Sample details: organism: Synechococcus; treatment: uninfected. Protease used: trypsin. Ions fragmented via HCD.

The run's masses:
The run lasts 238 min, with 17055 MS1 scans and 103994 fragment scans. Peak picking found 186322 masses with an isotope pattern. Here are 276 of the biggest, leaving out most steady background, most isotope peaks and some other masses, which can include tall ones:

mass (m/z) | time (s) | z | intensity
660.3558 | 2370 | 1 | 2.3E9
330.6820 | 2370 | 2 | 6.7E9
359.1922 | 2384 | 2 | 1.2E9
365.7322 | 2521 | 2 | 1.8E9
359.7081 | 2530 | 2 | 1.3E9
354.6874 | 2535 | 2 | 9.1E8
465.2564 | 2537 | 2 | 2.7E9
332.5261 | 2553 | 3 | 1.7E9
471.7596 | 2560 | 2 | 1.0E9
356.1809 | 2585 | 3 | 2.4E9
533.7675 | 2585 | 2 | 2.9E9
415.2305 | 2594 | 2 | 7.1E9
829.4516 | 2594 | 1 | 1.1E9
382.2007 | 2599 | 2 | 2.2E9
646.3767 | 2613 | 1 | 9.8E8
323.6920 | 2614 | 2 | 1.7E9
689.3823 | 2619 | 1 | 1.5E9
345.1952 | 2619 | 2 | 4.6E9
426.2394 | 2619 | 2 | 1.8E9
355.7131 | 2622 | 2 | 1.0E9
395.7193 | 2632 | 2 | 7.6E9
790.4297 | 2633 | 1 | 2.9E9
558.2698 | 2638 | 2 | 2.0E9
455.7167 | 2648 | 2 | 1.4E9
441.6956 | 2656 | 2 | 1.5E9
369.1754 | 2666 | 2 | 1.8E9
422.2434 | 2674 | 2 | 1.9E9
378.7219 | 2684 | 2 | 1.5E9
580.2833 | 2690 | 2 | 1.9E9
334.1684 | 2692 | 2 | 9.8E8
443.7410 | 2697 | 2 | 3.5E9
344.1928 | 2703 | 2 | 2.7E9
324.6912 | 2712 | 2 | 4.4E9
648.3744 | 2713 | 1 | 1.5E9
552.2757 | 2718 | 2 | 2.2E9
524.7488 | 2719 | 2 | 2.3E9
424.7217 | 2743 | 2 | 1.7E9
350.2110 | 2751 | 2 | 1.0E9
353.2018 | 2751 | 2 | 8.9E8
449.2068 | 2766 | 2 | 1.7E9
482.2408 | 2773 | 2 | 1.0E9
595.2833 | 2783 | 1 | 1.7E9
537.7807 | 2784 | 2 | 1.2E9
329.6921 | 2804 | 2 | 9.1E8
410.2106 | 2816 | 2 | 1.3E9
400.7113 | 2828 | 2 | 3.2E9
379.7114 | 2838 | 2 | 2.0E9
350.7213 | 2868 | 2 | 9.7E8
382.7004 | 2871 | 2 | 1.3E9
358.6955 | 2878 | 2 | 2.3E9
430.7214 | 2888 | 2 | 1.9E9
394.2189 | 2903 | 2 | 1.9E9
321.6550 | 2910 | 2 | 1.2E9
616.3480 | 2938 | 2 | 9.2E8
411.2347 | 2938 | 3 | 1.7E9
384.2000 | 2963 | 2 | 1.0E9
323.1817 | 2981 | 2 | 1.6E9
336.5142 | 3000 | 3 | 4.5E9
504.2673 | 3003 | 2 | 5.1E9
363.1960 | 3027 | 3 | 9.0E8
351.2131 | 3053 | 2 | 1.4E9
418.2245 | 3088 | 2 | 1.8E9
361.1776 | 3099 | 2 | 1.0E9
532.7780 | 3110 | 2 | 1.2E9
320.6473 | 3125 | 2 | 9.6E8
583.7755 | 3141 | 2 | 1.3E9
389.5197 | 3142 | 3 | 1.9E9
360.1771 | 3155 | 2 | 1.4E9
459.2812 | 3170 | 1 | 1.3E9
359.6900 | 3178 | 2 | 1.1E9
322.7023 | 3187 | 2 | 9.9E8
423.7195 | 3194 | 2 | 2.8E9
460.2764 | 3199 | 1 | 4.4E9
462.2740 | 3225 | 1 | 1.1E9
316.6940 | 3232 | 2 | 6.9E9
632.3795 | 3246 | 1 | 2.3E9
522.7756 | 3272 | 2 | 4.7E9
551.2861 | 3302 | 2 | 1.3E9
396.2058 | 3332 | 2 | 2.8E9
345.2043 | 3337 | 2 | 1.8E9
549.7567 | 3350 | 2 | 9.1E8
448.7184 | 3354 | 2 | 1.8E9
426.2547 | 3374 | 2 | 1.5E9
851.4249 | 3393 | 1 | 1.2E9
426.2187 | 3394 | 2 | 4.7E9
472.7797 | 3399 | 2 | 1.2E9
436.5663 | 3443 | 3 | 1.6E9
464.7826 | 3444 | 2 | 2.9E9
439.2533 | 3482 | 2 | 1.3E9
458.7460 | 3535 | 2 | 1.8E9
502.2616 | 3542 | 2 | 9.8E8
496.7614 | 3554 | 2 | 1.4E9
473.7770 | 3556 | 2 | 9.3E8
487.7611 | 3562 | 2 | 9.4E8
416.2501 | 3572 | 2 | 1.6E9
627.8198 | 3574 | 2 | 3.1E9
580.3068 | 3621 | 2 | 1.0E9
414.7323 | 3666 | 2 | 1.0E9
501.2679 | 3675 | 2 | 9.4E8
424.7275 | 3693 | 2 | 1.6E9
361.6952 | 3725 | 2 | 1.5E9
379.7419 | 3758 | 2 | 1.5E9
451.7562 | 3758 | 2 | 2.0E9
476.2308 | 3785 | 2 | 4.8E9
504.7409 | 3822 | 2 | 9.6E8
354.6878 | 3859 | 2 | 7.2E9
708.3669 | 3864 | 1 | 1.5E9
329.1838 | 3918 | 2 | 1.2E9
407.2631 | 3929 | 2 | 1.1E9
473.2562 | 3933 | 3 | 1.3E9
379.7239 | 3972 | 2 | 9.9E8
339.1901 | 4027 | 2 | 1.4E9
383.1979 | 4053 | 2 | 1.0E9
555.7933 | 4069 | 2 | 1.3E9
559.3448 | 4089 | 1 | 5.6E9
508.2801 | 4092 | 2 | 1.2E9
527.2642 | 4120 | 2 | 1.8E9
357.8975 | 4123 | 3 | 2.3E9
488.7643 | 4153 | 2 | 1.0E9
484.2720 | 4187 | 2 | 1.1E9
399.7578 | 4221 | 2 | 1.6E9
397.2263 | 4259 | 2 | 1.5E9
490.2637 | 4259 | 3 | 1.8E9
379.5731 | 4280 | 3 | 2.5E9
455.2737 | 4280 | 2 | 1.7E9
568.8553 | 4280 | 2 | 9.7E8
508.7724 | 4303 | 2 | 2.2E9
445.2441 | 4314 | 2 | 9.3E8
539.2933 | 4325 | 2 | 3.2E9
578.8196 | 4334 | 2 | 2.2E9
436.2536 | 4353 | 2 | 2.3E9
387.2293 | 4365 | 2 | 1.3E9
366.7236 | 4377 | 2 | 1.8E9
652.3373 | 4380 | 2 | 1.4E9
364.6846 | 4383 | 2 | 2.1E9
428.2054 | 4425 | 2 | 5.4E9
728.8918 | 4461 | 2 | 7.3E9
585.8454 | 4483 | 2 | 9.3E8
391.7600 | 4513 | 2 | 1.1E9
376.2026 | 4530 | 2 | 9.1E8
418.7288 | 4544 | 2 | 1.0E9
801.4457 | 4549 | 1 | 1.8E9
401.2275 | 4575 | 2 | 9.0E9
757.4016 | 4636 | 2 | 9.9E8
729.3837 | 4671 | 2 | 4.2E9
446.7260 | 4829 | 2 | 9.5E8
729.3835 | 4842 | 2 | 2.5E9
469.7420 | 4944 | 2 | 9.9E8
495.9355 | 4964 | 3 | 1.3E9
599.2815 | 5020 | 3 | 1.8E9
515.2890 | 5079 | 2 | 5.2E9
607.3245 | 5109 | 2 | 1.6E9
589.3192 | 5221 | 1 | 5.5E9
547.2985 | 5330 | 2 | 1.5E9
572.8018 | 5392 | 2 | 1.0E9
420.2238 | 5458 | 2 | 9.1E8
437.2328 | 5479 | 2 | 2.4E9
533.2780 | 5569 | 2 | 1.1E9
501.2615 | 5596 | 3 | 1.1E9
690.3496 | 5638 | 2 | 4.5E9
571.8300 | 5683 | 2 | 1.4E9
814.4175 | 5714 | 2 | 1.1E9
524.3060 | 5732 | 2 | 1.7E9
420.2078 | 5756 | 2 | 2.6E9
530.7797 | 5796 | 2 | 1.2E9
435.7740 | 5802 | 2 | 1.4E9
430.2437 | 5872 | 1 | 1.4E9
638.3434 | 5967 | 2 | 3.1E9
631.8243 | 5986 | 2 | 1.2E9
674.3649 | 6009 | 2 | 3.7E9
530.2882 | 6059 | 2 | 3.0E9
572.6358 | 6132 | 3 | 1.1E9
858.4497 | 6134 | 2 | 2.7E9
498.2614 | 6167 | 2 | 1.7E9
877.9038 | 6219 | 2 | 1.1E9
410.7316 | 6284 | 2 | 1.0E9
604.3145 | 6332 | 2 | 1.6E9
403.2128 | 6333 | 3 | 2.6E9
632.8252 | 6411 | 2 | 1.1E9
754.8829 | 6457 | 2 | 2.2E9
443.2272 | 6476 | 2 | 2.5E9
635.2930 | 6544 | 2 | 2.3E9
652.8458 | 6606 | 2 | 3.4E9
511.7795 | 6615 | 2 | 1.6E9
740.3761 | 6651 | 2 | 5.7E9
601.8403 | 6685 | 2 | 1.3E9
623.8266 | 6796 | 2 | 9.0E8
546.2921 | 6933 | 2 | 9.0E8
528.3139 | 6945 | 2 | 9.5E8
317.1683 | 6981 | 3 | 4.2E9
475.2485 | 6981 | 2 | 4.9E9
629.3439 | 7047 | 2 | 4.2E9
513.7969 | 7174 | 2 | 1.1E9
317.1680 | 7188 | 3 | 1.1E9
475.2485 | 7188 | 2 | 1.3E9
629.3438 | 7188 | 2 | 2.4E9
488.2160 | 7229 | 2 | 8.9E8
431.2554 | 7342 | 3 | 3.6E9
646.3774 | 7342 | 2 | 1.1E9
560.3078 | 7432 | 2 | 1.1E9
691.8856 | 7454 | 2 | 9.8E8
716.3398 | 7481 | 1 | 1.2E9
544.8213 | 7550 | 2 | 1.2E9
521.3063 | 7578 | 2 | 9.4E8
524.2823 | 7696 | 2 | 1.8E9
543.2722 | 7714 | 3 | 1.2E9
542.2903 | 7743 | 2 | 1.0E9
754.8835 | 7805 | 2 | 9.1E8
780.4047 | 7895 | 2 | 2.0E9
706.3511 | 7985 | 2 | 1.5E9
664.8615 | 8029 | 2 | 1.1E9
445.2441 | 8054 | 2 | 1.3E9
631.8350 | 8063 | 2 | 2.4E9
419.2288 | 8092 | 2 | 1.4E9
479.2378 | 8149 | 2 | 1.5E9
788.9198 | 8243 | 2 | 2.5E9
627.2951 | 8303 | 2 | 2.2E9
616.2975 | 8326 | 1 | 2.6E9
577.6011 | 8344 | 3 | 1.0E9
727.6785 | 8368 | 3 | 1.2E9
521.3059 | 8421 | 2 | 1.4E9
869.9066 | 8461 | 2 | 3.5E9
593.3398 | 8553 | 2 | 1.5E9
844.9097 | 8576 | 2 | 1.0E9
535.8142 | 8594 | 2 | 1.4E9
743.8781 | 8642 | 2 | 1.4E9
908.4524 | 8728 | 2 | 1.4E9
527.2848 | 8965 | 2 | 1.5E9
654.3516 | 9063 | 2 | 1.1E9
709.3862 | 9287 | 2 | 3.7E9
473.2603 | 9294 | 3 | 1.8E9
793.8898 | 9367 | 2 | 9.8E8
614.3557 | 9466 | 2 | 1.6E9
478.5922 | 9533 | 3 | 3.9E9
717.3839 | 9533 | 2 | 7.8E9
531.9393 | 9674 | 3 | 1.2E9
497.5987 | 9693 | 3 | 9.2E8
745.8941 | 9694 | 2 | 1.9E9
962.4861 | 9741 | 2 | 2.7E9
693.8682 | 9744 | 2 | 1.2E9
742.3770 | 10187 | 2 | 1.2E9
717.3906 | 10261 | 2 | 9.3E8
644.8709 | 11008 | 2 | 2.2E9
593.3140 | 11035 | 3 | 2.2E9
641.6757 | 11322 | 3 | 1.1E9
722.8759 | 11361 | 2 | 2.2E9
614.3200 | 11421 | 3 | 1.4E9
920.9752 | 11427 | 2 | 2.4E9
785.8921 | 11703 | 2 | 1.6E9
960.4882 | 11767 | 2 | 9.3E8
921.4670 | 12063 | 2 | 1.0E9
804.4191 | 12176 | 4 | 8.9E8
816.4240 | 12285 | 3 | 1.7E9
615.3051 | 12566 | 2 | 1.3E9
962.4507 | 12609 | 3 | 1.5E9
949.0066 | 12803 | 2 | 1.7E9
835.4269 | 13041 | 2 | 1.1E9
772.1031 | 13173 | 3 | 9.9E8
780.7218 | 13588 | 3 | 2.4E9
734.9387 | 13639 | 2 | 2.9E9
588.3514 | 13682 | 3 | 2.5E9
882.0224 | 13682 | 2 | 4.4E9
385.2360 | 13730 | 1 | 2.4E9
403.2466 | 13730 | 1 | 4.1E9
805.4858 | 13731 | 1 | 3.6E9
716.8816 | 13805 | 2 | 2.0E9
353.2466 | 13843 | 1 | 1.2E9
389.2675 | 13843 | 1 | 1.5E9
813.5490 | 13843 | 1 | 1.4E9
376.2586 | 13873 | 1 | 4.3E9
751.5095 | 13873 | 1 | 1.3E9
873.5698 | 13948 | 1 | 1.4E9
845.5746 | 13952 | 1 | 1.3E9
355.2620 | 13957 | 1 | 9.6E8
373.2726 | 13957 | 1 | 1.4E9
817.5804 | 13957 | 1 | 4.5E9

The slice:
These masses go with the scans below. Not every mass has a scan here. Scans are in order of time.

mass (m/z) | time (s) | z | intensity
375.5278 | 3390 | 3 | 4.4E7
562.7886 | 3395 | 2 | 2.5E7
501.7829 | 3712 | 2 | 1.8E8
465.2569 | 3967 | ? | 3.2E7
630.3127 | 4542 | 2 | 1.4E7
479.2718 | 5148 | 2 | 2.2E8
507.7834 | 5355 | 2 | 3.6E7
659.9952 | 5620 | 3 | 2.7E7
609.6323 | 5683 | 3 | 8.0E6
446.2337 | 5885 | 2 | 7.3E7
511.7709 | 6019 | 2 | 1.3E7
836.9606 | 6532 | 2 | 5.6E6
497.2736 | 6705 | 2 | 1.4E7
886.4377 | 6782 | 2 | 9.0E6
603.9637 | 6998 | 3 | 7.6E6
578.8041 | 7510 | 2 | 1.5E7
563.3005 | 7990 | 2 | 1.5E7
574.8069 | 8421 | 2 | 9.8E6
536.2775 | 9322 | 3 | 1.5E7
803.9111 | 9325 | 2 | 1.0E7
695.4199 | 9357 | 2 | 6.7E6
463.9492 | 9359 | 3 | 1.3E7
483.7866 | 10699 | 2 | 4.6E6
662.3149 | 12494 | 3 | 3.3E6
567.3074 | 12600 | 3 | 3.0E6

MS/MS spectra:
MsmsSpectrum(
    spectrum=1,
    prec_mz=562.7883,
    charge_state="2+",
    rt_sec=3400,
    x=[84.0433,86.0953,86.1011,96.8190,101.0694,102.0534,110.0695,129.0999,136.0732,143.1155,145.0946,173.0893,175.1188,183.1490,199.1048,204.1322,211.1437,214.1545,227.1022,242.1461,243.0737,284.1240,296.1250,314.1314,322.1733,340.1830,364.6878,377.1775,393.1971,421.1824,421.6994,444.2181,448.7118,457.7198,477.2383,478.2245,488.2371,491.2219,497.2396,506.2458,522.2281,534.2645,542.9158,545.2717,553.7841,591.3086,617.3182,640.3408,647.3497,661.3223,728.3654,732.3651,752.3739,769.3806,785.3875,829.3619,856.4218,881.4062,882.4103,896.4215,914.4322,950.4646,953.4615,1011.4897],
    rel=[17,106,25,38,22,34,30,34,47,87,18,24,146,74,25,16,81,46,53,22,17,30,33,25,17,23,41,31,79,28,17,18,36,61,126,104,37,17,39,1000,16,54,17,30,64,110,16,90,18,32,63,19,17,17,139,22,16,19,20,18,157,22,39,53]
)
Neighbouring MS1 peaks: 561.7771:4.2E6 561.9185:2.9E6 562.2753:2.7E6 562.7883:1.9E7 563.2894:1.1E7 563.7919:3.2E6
Labelled peaks: y1 +R 175.1188, y3 +SD 377.1775, y4 +T 478.2245, y5 +L 591.3086, y6 +H 728.3654, y6²⁺ 364.6878, y7 +G 785.3875, y7²⁺ 393.1971, y8 +E 914.4322, y8²⁺ 457.7198, y9 +P 1011.4897, y9²⁺ 506.2458, b2 +LP 211.1437, b3 +E 340.1830, b5 +GH 534.2645, b6 +L 647.3497, b9 +TSD 950.4646, y8-H2O 896.4215, y8-H2O²⁺ 448.7118, y9-H2O²⁺ 497.2396, b3-H2O 322.1733, a2 183.1490, precursor-H2O²⁺ 553.7841, internal-PE 227.1022, internal-PEG 284.1240, internal-PEGH 421.1824, imm. E-H2O 84.0433, imm. L/I 86.0953, imm. E 102.0534, imm. H 110.0695
Suggested sequence: LPEGHLTSDR
Confidence: confident, 99%

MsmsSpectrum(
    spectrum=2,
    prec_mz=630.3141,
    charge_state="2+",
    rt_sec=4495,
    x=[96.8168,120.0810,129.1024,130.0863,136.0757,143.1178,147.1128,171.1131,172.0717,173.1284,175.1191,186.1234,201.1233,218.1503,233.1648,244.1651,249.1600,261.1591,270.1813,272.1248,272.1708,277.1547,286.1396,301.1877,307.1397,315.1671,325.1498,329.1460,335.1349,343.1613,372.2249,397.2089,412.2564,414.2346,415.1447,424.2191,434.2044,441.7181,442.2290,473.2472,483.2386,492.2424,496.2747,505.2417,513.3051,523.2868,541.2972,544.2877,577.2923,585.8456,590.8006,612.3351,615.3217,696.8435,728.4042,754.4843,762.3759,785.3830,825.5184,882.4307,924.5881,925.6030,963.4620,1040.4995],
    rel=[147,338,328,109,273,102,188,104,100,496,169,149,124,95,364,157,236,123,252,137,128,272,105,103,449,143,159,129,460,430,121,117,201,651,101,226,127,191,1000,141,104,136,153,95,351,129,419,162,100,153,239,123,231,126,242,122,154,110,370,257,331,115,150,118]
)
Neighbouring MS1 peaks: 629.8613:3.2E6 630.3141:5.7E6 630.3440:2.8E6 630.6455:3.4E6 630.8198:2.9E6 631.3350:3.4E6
Labelled peaks: y1 +K 147.1128, y7 785.3830, y8 +P 882.4307, y8²⁺ 441.7181, y9²⁺ +T 492.2424, b2 +YL 277.1547, y1-H2O 129.1024, y1-NH3 130.0863, y9-H2O²⁺ 483.2386, a2 249.1600, imm. Y 136.0757
Suggested sequence: YLTPN[Deamidated]GTDIHK
Confidence: unlikely, 35%
Competing matches: another sequence or form (likely, 65%)

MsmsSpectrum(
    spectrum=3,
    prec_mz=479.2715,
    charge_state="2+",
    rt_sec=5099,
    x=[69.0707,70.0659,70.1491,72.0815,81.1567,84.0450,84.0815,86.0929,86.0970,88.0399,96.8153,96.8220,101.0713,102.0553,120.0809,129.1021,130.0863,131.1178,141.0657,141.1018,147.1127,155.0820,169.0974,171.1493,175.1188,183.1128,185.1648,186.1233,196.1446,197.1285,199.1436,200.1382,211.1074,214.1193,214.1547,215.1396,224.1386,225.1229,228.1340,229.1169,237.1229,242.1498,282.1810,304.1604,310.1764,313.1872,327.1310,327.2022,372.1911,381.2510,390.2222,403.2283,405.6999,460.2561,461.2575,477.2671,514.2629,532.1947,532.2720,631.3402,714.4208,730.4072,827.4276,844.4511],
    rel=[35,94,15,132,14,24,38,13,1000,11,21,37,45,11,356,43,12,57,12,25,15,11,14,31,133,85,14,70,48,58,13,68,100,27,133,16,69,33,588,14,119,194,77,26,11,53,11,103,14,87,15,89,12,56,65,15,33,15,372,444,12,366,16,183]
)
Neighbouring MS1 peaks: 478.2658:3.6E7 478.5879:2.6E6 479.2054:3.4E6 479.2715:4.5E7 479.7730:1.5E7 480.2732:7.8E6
Labelled peaks: y1 +R 175.1188, y2 +E 304.1604, y3 +V 403.2283, y4 +E 532.2720, y5 +V 631.3402, y6 +V 730.4072, y7 +N 844.4511, b2 +IN 228.1340, b3 +V 327.2022, y4-H2O 514.2629, y7-NH3 827.4276, b2-NH3 211.1074, b3-NH3 310.1764, a2 200.1382, internal-VV-CO 171.1493, internal-NV-CO 186.1233, internal-VV 199.1436, internal-NV 214.1193, internal-VE 229.1169, internal-NVV 313.1872, imm. V 72.0815, imm. E-H2O 84.0450, imm. L/I 86.0970, imm. E 102.0553
Suggested sequence: INVVEVER
Confidence: confident, 99%

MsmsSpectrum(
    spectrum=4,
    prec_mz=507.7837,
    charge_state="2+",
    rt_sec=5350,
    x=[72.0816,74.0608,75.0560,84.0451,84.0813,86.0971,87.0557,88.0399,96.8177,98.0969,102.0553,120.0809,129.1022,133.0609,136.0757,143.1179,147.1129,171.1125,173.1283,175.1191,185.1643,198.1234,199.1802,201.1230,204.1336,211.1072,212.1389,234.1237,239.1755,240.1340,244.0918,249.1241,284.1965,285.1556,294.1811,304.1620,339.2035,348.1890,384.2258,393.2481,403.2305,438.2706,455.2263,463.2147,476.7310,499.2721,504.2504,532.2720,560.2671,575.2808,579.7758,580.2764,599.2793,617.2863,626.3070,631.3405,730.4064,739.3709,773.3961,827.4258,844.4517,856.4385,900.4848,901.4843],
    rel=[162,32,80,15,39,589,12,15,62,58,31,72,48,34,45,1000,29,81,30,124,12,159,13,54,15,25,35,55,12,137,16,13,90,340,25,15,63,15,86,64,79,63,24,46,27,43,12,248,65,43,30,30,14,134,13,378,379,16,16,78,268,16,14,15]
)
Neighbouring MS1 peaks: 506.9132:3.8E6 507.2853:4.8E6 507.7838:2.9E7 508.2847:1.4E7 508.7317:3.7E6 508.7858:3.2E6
Relative to scan 3, this peptide measures about 57.02 Da heavier. Recurring here: that scan's y1, y2, y3, y4, y5, y6 and y7. Moved by the same mass: that scan's b2 to 285.1556, b3 to 384.2258.
Labelled peaks: y1 +R 175.1191, y2 +E 304.1620, y3 +V 403.2305, y4 +E 532.2720, y5 +V 631.3405, y6 +V 730.4064, y7 +N 844.4517, b1 +[Carbamidomethyl]-I 171.1125, b2 +N 285.1556, b3 +V 384.2258, y7-NH3 827.4258, a1 143.1179, precursor-NH3²⁺ 499.2721, imm. V 72.0816, imm. E-H2O 84.0451, imm. L/I 86.0971, imm. N 87.0557, imm. E 102.0553
Suggested sequence: [Carbamidomethyl]-INVVEVER
Confidence: probable, 90%

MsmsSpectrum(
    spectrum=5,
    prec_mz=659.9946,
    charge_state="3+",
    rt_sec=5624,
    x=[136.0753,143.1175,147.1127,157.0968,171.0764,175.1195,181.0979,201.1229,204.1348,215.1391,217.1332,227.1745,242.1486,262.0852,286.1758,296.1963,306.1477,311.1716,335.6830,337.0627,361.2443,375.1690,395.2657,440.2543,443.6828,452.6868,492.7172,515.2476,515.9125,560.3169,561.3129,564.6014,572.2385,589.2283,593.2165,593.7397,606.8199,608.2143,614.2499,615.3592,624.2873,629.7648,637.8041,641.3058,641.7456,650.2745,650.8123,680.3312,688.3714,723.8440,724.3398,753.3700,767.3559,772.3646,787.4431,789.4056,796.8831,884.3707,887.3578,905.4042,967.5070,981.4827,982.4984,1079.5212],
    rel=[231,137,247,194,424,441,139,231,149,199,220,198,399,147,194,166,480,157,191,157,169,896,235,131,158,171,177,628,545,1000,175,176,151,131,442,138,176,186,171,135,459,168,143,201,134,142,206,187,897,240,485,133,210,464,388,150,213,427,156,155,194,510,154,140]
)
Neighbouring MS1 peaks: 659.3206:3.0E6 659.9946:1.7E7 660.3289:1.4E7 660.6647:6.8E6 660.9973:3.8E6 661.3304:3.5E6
Labelled peaks: none
Suggested sequence: not identified

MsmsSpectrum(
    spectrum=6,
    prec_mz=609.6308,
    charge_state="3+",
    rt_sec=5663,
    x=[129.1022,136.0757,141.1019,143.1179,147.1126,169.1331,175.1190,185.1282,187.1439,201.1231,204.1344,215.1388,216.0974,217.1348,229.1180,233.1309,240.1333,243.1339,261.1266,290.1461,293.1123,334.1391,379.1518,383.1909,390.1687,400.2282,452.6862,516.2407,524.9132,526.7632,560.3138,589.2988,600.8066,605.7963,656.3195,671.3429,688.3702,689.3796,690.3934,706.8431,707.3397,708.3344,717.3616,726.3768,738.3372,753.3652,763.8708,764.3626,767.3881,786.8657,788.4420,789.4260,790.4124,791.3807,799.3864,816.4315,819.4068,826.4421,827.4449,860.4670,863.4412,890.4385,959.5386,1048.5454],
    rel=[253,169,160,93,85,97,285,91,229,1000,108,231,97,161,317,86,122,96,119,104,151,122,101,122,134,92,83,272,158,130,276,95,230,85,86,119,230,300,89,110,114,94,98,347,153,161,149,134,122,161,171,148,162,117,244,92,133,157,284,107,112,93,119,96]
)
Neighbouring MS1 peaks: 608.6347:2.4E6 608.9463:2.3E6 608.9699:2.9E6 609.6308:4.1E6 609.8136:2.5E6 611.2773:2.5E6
Labelled peaks: y1 +R 175.1190, y2 +D 290.1461, y4 +PE 516.2407, y6 +PI 726.3768, y7 +H 863.4412, y10²⁺ +TVM[Oxidation] 605.7963, y11²⁺ +T 656.3195, y12²⁺ +T 706.8431, y13²⁺ +N 763.8708, y14²⁺ +A 799.3864, b2 +DI 229.1180, y14-CH4SO²⁺ 767.3881, a2 201.1231, y12²⁺+i 707.3397
Suggested sequence: DIANTTTVM[Oxidation]HPIPEDR selected as M+1
Confidence: confident, 99%

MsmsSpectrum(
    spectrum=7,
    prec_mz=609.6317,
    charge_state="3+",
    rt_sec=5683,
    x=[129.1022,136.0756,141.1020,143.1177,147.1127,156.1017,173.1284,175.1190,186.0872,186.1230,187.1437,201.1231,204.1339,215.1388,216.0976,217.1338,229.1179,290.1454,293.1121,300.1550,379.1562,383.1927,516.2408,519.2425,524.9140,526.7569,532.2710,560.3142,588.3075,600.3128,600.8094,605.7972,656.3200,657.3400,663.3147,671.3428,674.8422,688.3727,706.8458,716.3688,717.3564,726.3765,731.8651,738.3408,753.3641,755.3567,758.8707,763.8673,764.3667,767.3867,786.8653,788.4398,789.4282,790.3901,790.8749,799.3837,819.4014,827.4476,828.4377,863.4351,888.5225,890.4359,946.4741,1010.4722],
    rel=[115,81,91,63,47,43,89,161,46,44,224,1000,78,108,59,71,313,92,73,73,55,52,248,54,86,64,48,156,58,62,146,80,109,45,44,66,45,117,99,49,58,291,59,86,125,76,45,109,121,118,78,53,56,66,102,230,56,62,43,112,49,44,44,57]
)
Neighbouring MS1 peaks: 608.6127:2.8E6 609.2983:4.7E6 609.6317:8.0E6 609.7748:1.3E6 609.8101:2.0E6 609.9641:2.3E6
Labelled peaks: y1 +R 175.1190, y2 +D 290.1454, y4 +PE 516.2408, y6 +PI 726.3765, y7 +H 863.4351, y8 +M[Oxidation] 1010.4722, y10²⁺ +TV 605.7972, y11²⁺ +T 656.3200, y12²⁺ +T 706.8458, y13²⁺ +N 763.8673, y14²⁺ +A 799.3837, b2 +DI 229.1179, b3 +A 300.1550, y8-CH4SO 946.4741, y12-CH4SO²⁺ 674.8422, y13-CH4SO²⁺ 731.8651, y13-NH3²⁺ 755.3567, y14-CH4SO²⁺ 767.3867, y14-NH3²⁺ 790.8749, a2 201.1231, internal-AN 186.0872, internal-NT 216.0976, y13²⁺+i 764.3667
Suggested sequence: DIANTTTVM[Oxidation]HPIPEDR selected as M+1
Confidence: confident, 99%

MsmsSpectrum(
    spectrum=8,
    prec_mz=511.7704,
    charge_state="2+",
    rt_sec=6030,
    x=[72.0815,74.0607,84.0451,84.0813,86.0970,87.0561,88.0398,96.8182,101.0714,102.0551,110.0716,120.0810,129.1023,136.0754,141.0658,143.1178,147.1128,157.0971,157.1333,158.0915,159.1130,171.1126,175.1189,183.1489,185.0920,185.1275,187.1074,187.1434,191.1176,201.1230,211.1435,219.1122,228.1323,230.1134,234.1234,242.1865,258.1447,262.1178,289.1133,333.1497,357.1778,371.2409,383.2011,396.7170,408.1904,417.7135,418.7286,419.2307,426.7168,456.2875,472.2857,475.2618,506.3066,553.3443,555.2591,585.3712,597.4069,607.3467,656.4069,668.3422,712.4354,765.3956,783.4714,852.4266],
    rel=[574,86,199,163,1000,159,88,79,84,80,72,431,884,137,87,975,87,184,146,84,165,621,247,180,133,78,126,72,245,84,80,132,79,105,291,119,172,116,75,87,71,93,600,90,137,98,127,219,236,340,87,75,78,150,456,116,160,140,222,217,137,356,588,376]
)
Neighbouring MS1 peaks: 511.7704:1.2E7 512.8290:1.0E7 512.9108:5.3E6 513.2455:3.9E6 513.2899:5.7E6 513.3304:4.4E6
Labelled peaks: y1 +K 147.1128, y3 +C[Carbamidomethyl]T 408.1904, y4 +F 555.2591, y5 +I 668.3422, y6 +P 765.3956, y6²⁺ 383.2011, y7 +S 852.4266, y7²⁺ 426.7168, b2 +AV 171.1126, b3 +S 258.1447, y1-H2O 129.1023, y7-H2O²⁺ 417.7135, a2 143.1178, internal-SP-CO 157.0971, internal-VS-CO 159.1130, internal-PI-CO 183.1489, internal-SP 185.0920, internal-VS 187.1074, internal-PI 211.1435, imm. V 72.0815, imm. T 74.0607, imm. K-NH3 84.0813, imm. L/I 86.0970, imm. F 120.0810
Suggested sequence: AVSPIFC[Carbamidomethyl]TK
Confidence: confident, 99%

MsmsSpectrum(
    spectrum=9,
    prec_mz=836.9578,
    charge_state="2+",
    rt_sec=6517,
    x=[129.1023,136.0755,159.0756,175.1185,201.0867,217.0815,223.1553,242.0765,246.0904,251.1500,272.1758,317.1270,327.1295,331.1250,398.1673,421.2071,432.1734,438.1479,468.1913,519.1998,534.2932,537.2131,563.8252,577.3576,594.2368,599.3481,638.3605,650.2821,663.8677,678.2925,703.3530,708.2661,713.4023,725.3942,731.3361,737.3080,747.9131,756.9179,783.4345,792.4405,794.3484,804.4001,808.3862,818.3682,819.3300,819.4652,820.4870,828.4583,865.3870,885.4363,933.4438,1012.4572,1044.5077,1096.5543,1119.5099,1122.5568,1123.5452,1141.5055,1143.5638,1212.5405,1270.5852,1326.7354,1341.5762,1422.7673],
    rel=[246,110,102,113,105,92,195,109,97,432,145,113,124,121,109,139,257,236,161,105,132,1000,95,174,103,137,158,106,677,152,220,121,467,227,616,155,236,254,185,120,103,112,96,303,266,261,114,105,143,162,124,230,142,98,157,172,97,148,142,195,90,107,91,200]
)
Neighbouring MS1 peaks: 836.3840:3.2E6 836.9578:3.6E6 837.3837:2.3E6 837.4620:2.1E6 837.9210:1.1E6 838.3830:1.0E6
Labelled peaks: y11 1096.5543, y14 +LGR 1422.7673, b2 +HL 251.1500, b5 +LGR 577.3576, b10²⁺ 563.8252, b11²⁺ +A 599.3481, b12 +E 1326.7354, b12²⁺ 663.8677, b13²⁺ +V 713.4023, b14²⁺ +S 756.9179, b15²⁺ +A 792.4405, y9-NH3 885.4363, b14-H2O²⁺ 747.9131, b15-H2O²⁺ 783.4345, a2 223.1553, precursor-NH3²⁺ 828.4583
Suggested sequence: HLLGRPPINQAEVSAA
Confidence: confident, 99%

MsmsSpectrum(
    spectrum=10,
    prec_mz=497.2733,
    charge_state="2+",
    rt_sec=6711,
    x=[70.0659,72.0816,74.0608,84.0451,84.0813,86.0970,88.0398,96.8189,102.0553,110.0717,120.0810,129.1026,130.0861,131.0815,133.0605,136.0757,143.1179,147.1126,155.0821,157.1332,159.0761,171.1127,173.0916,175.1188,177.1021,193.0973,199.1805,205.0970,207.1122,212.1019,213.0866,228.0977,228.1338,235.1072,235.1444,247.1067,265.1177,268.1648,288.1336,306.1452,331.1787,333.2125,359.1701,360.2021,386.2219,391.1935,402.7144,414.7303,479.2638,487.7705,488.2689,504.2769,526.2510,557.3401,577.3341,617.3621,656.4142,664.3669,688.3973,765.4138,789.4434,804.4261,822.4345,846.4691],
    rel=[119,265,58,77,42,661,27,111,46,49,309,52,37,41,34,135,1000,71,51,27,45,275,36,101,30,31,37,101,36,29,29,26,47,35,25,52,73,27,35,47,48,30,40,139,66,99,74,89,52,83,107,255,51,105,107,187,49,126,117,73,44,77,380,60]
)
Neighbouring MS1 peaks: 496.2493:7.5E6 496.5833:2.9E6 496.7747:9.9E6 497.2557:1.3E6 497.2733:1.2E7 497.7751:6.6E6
Labelled peaks: y1 +R 175.1188, y3 +SE 391.1935, y4 +L 504.2769, y5 +I 617.3621, y6 +A 688.3973, y7 +T 789.4434, y8 +G 846.4691, b2 +FG 205.0970, b3 +T 306.1452, y7-H2O²⁺ 386.2219, y8-H2O²⁺ 414.7303, b3-H2O 288.1336, b4-H2O 359.1701, a2 177.1021, precursor-H2O²⁺ 488.2689, imm. T 74.0608, imm. E-H2O 84.0451, imm. L/I 86.0970, imm. E 102.0553, imm. F 120.0810
Suggested sequence: FGTAILSER
Confidence: confident, 99%

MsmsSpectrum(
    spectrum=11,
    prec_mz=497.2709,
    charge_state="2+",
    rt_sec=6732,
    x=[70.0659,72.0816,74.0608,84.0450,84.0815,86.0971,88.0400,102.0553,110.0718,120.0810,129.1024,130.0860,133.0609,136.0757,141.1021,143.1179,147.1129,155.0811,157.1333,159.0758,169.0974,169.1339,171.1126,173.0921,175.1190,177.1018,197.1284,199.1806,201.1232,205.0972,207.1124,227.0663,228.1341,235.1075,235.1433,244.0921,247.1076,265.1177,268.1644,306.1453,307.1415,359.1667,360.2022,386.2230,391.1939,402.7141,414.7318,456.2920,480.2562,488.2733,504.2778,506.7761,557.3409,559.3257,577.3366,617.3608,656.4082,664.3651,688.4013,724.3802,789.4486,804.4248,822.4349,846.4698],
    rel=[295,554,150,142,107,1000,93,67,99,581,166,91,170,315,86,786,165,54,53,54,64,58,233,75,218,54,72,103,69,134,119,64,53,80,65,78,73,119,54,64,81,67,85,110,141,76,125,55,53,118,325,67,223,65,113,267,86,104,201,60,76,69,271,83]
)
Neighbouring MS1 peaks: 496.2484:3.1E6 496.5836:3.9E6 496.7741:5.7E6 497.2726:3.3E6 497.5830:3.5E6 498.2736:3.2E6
The same precursor as scan 10 and at about the same time. The peaks in common include that scan's b3, y1, y3, y4, y5, y6, y7 and y8.
Labelled peaks: y1 +R 175.1190, y3 +SE 391.1939, y4 +L 504.2778, y5 +I 617.3608, y6 +A 688.4013, y7 +T 789.4486, y8 +G 846.4698, b2 +FG 205.0972, b3 +T 306.1453, y7-H2O²⁺ 386.2230, y8-H2O²⁺ 414.7318, a2 177.1018, imm. T 74.0608, imm. E-H2O 84.0450, imm. L/I 86.0971, imm. E 102.0553, imm. F 120.0810
Suggested sequence: FGTAILSER
Confidence: confident, 99%

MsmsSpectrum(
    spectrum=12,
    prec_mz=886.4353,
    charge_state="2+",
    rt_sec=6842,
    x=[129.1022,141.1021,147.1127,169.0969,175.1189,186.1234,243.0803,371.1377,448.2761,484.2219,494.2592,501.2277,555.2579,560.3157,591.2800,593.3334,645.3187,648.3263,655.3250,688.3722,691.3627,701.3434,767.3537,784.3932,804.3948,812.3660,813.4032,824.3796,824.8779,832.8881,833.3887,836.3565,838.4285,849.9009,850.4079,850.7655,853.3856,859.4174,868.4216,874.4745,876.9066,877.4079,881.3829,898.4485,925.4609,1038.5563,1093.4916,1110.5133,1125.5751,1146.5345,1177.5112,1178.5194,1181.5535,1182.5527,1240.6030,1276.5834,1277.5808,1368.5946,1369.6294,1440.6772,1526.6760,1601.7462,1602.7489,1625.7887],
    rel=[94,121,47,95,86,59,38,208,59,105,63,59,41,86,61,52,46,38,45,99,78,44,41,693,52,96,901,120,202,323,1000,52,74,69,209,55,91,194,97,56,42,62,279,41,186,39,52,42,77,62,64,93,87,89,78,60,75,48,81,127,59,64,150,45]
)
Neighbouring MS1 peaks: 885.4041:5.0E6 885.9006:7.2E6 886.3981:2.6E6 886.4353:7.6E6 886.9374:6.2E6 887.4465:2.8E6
Labelled peaks: y1 +K 147.1127, y10 1177.5112, y11 +V 1276.5834, y14 +PEV 1601.7462, y15²⁺ +P 849.9009, b2 +AP 169.0969, b5 +PEV 494.2592, b6 +V 593.3334, y1-H2O 129.1022, a2 141.1021, precursor-NH3²⁺ 876.9066, y15²⁺+i 850.4079, precursor-NH3²⁺+i 877.4079, y10+i 1178.5194, y11+i 1277.5808, y14+i 1602.7489
Suggested sequence: APPEVVAEC[Carbamidomethyl]QANLDEK selected as M+2
Confidence: possible, 45%
Competing matches: another sequence or form (possible, 55%)

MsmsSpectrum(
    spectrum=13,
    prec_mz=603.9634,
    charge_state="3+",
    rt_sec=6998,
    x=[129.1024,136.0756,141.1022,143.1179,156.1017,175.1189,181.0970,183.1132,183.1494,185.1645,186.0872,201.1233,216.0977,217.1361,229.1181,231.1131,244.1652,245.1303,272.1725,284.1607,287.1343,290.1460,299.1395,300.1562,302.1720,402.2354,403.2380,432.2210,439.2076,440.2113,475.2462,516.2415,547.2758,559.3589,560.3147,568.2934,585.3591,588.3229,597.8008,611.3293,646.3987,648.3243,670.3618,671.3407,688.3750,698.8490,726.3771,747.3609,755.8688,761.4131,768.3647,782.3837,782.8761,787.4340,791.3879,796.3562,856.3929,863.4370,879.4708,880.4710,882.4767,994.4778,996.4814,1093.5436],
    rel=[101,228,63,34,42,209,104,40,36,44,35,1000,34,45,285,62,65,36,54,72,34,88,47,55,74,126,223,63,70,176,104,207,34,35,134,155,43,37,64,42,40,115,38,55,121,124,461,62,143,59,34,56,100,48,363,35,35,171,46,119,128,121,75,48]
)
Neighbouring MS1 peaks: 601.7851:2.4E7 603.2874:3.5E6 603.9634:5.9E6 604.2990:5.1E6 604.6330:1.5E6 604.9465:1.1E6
Labelled peaks: y1 +R 175.1189, y2 +D 290.1460, y4 +PE 516.2415, y6 +PI 726.3771, y7 +H 863.4370, y7²⁺ 432.2210, y8 +M 994.4778, y9 +V 1093.5436, y9²⁺ 547.2758, y10²⁺ +T 597.8008, y11²⁺ +T 648.3243, y12²⁺ +T 698.8490, y13²⁺ +N 755.8688, y14²⁺ +A 791.3879, b2 +DI 229.1181, b3 +A 300.1562, y13-NH3²⁺ 747.3609, y14-H2O²⁺ 782.3837, y14-NH3²⁺ 782.8761, a2 201.1233, internal-AN 186.0872, internal-NT 216.0977, internal-TTV-H2O 284.1607, internal-ANT 287.1343, internal-TTV 302.1720
Suggested sequence: DIANTTTVMHPIPEDR
Confidence: confident, 99%

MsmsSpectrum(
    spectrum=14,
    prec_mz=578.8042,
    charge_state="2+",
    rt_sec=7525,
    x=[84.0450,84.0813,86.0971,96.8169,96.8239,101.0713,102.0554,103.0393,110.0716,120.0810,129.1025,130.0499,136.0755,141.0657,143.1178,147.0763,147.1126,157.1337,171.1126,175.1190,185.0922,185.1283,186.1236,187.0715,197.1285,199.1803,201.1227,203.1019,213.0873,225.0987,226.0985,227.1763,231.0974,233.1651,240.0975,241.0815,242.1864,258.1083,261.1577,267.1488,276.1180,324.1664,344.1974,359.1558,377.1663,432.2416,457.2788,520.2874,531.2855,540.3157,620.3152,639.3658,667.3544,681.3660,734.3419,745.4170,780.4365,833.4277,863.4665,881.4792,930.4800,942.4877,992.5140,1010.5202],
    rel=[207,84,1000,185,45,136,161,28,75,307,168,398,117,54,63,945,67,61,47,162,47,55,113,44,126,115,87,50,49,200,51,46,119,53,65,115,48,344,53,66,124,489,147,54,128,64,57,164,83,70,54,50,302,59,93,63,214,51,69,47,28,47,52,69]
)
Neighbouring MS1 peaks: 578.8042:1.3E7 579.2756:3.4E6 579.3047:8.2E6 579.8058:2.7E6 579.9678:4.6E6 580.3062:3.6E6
Labelled peaks: y1 +Q 147.0763, y2 +E 276.1180, y3 +T 377.1663, y7 833.4277, b2 +SH 225.0987, b3 +V 324.1664, b5 +PV 520.2874, b6 +F 667.3544, b7 +I 780.4365, b8 +T 881.4792, b9 +E 1010.5202, y1-NH3 130.0499, y2-H2O 258.1083, y3-H2O 359.1558, b8-H2O 863.4665, b8-H2O²⁺ 432.2416, b9-H2O 992.5140, internal-VP 197.1285, internal-TE-CO 203.1019, internal-TE-H2O 213.0873, internal-TE 231.0974, internal-FI-CO 233.1651, internal-FI 261.1577, internal-PVF 344.1974, internal-PVFI 457.2788, imm. E-H2O 84.0450, imm. L/I 86.0971, imm. Q 101.0713, imm. E 102.0554, imm. H 110.0716, imm. F 120.0810
Suggested sequence: SHVPVFITEQ
Confidence: confident, 99%

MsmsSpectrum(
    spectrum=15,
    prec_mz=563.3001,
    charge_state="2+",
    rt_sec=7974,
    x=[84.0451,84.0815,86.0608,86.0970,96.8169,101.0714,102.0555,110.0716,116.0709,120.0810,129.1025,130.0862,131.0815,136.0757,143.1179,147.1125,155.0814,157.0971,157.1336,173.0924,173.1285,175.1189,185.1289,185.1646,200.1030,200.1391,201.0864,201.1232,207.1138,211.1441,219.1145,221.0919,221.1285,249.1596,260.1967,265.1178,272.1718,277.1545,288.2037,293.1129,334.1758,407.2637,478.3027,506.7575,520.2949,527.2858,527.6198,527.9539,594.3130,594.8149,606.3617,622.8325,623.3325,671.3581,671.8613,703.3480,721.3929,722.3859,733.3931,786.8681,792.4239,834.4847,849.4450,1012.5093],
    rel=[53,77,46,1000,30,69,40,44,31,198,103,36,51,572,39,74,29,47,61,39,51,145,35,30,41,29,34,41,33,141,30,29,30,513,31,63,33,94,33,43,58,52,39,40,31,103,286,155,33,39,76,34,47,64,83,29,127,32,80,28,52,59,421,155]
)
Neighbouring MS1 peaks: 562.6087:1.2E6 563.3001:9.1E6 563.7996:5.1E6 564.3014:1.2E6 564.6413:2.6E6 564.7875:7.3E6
Labelled peaks: none
Suggested sequence: no reliable match

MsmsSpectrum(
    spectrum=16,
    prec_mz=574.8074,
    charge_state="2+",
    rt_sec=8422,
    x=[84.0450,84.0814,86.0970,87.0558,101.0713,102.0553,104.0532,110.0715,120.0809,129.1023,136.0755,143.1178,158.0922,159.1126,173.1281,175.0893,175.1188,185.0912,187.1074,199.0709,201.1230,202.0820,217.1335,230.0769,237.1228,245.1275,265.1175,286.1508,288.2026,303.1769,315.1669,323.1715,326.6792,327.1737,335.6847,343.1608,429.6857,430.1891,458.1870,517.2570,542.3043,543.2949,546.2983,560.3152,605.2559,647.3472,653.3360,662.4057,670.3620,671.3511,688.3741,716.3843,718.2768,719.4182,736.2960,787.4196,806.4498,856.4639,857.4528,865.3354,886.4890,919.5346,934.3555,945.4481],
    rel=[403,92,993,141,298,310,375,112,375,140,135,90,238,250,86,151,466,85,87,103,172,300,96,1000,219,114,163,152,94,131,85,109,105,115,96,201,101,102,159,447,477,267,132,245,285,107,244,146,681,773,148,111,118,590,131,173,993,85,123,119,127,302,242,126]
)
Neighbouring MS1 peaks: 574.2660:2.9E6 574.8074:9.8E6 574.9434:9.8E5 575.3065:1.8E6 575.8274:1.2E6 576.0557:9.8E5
Labelled peaks: y1 +R 175.1188, y2 +I 288.2026, y7 719.4182, y8 +S 806.4498, y9 +L 919.5346, b2 +[Carbamidomethyl]-GD 230.0769, b3 +L 343.1608, b4 +S 430.1891, y1-NH3 158.0922, a1 87.0558, a2 202.0820, a3 315.1669, imm. L/I 86.0970, imm. F 120.0809
Suggested sequence: [Carbamidomethyl]-GDLSGGGFLIR
Confidence: likely, 65%
Competing matches: GD[Carbamidomethyl]LSGGGFLIR (unlikely, 10%); another sequence or form (unlikely, 25%)

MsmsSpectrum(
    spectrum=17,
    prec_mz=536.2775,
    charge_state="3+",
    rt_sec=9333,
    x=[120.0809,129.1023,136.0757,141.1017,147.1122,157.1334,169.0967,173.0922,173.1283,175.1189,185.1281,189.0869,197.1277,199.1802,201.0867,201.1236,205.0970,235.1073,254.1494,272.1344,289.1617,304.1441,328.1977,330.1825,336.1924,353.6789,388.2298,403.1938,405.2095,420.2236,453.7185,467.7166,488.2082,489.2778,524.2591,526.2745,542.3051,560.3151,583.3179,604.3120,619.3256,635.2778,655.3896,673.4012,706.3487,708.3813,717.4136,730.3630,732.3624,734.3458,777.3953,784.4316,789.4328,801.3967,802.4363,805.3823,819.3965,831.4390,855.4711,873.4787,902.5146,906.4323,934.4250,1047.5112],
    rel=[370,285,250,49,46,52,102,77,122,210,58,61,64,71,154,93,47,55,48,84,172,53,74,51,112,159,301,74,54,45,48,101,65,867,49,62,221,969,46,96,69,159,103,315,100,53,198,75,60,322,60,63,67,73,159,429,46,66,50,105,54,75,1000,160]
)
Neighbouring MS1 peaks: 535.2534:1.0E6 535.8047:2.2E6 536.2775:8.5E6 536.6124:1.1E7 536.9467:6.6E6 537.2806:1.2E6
Labelled peaks: y1 +R 175.1189, y2 +N 289.1617, y3 +V 388.2298, y4 +T 489.2778, y5 +A 560.3151, y6 +L 673.4012, y7 +E 802.4363, y8 +A 873.4787, b4 488.2082, b5 +F 635.2778, b6 +V 734.3458, b7 +A 805.3823, b7²⁺ 403.1938, b8 +E 934.4250, b8²⁺ 467.7166, b9 +L 1047.5112, b9²⁺ 524.2591, y2-NH3 272.1344, y5-H2O 542.3051, y6-H2O 655.3896, y6-H2O²⁺ 328.1977, y7-H2O 784.4316, y8-H2O 855.4711, a2 189.0869, a6 706.3487, a8 906.4323, internal-LA-CO 157.1334, internal-AT 173.0922, internal-TV-CO 173.1283, internal-LA 185.1281, internal-AE 201.0867, internal-TV 201.1236, imm. F 120.0809
Suggested sequence: DTDRFVAELATVNR
Confidence: confident, 99%

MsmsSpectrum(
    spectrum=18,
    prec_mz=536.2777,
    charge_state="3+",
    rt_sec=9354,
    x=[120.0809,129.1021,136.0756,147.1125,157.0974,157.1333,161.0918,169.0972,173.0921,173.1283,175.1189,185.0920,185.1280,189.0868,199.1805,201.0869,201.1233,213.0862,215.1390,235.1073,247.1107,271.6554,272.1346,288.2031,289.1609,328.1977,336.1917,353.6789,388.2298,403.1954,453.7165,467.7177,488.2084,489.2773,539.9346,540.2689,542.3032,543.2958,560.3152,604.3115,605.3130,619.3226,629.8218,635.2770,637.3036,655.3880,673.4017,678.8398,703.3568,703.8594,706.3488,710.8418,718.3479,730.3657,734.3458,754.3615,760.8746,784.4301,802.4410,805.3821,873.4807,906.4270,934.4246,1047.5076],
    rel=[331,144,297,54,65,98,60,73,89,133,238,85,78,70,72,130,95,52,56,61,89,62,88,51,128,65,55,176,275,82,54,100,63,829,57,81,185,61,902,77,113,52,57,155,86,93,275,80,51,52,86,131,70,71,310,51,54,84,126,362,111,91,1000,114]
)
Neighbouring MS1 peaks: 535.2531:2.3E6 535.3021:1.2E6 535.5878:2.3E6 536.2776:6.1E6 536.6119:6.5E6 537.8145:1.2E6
The same precursor as scan 17 and at about the same time. Recurring here: scan 17's y1, y2, y3, y4, y5, y6, y7 and y8.
Labelled peaks: y1 +R 175.1189, y2 +N 289.1609, y3 +V 388.2298, y4 +T 489.2773, y5 +A 560.3152, y6 +L 673.4017, y7 +E 802.4410, y8 +A 873.4807, b4 488.2084, b5 +F 635.2770, b6 +V 734.3458, b7 +A 805.3821, b7²⁺ 403.1954, b8 +E 934.4246, b8²⁺ 467.7177, b9 +L 1047.5076, y2-NH3 272.1346, y5-H2O 542.3032, y5-H2O²⁺ 271.6554, y6-H2O 655.3880, y6-H2O²⁺ 328.1977, y7-H2O 784.4301, a2 189.0868, a6 706.3488, a8 906.4270, internal-LA-CO 157.1333, internal-AT 173.0921, internal-TV-CO 173.1283, internal-LA 185.1280, internal-AE 201.0869, internal-TV 201.1233, imm. F 120.0809
Suggested sequence: DTDRFVAELATVNR
Confidence: confident, 99%

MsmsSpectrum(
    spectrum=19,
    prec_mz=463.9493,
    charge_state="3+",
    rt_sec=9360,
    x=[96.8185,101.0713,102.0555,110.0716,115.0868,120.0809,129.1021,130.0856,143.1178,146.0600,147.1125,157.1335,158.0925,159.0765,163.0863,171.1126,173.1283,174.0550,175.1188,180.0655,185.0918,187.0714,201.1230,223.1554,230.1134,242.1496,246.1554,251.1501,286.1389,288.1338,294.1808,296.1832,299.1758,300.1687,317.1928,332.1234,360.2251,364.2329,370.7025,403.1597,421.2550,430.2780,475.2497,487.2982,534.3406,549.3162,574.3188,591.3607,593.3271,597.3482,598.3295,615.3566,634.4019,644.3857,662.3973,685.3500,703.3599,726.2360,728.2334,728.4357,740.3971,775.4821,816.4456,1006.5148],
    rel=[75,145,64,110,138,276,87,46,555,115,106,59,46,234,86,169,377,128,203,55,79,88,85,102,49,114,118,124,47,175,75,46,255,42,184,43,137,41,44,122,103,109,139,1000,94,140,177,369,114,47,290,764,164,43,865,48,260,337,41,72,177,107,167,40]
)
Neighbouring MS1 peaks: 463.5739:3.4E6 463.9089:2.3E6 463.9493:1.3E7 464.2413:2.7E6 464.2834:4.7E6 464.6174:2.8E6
Labelled peaks: y1 +R 175.1188, y2 +A 246.1554, y3 +A 317.1928, y4 +L 430.2780, y5 +G 487.2982, y6 +Q 615.3566, y7 +I 728.4357, b2 +HI 251.1501, b3 +I 364.2329, b4 +G 421.2550, b5 +I 534.3406, b6 +G 591.3607, b6²⁺ 296.1832, b7 +A 662.3973, b8 +I 775.4821, y1-NH3 158.0925, y3-NH3 300.1687, y6-NH3 598.3295, b7-H2O 644.3857, a2 223.1554, a7 634.4019, internal-IG-CO 143.1178, internal-IG 171.1126, internal-IQ 242.1496, imm. Q 101.0713, imm. H 110.0716
Suggested sequence: HIIGIGAIQGLAAR
Confidence: confident, 99%

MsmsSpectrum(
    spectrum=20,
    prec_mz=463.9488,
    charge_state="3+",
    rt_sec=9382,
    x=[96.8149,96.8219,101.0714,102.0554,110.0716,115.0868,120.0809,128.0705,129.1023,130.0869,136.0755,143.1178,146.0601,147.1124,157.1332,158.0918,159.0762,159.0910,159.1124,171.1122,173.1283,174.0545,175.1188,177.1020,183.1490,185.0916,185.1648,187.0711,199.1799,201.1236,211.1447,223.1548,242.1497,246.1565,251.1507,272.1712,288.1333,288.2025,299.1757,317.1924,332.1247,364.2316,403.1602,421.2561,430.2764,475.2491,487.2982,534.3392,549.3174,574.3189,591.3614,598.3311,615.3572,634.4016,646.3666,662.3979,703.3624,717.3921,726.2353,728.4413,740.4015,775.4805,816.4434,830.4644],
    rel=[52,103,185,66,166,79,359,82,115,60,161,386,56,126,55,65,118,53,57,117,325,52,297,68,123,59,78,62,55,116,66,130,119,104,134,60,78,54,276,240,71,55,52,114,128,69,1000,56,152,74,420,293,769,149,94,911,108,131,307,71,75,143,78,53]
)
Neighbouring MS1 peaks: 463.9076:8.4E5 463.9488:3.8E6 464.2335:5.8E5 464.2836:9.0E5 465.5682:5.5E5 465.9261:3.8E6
Same precursor as scan 19 and at about the same time. The peaks in common include that scan's b8, y1, y2, y3, y4, y5, y6 and y7.
Labelled peaks: y1 +R 175.1188, y2 +A 246.1565, y3 +A 317.1924, y4 +L 430.2764, y5 +G 487.2982, y6 +Q 615.3572, y7 +I 728.4413, b2 +HI 251.1507, b3 +I 364.2316, b4 +G 421.2561, b5 +I 534.3392, b6 +G 591.3614, b7 +A 662.3979, b8 +I 775.4805, y1-NH3 158.0918, y6-NH3 598.3311, a2 223.1548, a7 634.4016, internal-IG-CO 143.1178, internal-IG 171.1122, internal-IQ 242.1497, imm. Q 101.0714, imm. H 110.0716
Suggested sequence: HIIGIGAIQGLAAR
Confidence: confident, 99%

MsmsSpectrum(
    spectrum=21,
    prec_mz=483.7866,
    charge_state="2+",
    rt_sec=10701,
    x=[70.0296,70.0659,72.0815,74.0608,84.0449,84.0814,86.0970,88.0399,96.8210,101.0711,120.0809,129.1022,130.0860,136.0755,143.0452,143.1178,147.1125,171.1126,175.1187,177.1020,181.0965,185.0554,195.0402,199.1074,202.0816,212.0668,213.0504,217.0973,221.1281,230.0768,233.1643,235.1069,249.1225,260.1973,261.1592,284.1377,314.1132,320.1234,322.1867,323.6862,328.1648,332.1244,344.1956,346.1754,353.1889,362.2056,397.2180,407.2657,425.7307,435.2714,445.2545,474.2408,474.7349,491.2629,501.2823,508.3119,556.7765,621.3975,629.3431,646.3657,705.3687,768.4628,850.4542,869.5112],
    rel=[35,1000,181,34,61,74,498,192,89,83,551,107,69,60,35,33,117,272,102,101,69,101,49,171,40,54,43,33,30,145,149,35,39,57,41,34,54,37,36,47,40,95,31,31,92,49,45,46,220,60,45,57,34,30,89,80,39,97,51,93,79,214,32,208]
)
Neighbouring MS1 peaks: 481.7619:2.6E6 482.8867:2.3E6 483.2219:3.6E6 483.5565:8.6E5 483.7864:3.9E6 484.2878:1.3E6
Labelled peaks: y1 +K 147.1125, y2 +L 260.1973, y3 +F 407.2657, y4 +T 508.3119, y5 +I 621.3975, y6 +F 768.4628, y7 +T 869.5112, b2 +PT 199.1074, b3 +F 346.1754, y1-H2O 129.1022, y1-NH3 130.0860, b2-H2O 181.0965, b3-H2O 328.1648, a2 171.1126, internal-TF-CO 221.1281, internal-FI-CO 233.1643, internal-TF 249.1225, internal-FI 261.1592, internal-TFI-H2O 344.1956, internal-TFI 362.2056, imm. P 70.0659, imm. T 74.0608, imm. K-NH3 84.0814, imm. L/I 86.0970, imm. F 120.0809
Suggested sequence: PTFITFLK
Confidence: confident, 99%

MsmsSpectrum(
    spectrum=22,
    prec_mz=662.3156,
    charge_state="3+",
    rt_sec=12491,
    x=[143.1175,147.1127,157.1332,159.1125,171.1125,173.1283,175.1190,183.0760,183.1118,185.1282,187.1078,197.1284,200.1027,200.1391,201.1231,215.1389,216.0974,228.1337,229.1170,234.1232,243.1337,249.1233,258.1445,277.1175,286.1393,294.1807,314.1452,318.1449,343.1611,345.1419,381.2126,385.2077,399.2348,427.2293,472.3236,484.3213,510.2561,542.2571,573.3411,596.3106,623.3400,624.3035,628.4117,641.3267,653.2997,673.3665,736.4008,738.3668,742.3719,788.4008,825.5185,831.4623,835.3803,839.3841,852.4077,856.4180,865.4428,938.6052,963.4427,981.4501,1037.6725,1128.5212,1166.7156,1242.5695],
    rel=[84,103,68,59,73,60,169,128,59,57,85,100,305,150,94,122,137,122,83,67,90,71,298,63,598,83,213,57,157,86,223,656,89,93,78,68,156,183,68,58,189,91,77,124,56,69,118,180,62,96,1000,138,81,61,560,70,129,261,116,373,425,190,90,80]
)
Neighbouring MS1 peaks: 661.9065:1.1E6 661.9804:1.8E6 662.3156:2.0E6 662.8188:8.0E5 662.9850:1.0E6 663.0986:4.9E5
Labelled peaks: y1 +K 147.1127, y2 +F 294.1807, y3 +S 381.2126, y4 +E 510.2561, y5 +L 623.3400, y6 +D 738.3668, y7 +N 852.4077, y8 +E 981.4501, y9 +F 1128.5212, y10 +N 1242.5695, b2 +AQ 200.1027, b3 +N 314.1452, b4 +I 427.2293, b5 +D 542.2571, b6 +V 641.3267, b7 +T 742.3719, b8 +N 856.4180, y7-NH3 835.3803, y8-H2O 963.4427, b2-NH3 183.0760, b6-NH3 624.3035, b8-NH3 839.3841, a4 399.2348, internal-NID 343.1611
Suggested sequence: AQNIDVTNFENDLESFK selected as M+1
Confidence: confident, 99%

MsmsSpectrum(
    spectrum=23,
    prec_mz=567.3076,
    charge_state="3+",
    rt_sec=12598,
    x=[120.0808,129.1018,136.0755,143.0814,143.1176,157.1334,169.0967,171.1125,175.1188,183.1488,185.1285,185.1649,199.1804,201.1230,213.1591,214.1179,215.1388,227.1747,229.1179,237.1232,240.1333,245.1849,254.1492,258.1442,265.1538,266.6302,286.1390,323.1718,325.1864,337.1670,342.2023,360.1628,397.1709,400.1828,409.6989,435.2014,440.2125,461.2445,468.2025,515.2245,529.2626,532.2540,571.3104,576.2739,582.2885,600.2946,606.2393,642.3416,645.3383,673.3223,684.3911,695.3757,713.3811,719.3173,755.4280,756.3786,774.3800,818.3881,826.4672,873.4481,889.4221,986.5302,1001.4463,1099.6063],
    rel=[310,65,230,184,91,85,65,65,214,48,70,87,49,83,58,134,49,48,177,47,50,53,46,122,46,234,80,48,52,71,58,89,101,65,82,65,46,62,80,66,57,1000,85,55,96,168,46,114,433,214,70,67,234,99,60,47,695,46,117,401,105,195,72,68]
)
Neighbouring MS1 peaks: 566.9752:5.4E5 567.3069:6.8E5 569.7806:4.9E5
Labelled peaks: y1 +R 175.1188, y3 +ME 435.2014, y4 +P 532.2540, y4²⁺ 266.6302, y5 +L 645.3383, y5²⁺ 323.1718, y6 +E 774.3800, y7 +V 873.4481, y8 +L 986.5302, y9 +L 1099.6063, b2 +AA 143.0814, b3 +A 214.1179, b5 +AD 400.1828, b7 +SL 600.2946, b8 +L 713.3811, b9 +L 826.4672, y4-NH3 515.2245, b7-H2O 582.2885, b8-H2O 695.3757, internal-LV-CO 185.1649, internal-LL-CO 199.1804, internal-SL 201.1230, internal-LV 213.1591, internal-LL 227.1747, internal-VE 229.1179, internal-LVE 342.2023
Suggested sequence: AAAADSLLLVELPMER selected as M+1
Confidence: confident, 99%

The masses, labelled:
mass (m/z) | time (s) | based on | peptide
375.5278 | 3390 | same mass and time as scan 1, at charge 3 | LPEGHLTSDR
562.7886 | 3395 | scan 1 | LPEGHLTSDR
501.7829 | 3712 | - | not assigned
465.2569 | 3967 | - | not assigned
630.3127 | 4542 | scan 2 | YLTPN[Deamidated]GTDIHK (only a guess)
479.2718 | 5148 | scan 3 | INVVEVER
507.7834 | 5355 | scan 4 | [Carbamidomethyl]-INVVEVER
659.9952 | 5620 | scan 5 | not assigned
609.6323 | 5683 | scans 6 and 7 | DIANTTTVM[Oxidation]HPIPEDR selected as M+1
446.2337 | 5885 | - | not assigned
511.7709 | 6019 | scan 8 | AVSPIFC[Carbamidomethyl]TK
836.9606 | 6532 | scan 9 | HLLGRPPINQAEVSAA
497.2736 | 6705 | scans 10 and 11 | FGTAILSER
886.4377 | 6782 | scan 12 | APPEVVAEC[Carbamidomethyl]QANLDEK selected as M+2 (only a guess)
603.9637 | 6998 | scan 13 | DIANTTTVMHPIPEDR
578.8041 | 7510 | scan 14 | SHVPVFITEQ
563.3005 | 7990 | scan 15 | not assigned
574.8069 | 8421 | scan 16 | [Carbamidomethyl]-GDLSGGGFLIR (uncertain)
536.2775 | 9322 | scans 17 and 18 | DTDRFVAELATVNR
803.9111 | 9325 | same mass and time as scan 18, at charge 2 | DTDRFVAELATVNR
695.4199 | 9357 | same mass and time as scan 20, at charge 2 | HIIGIGAIQGLAAR
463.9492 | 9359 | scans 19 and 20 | HIIGIGAIQGLAAR
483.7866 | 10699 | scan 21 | PTFITFLK
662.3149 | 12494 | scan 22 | AQNIDVTNFENDLESFK selected as M+1
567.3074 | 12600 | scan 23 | AAAADSLLLVELPMER selected as M+1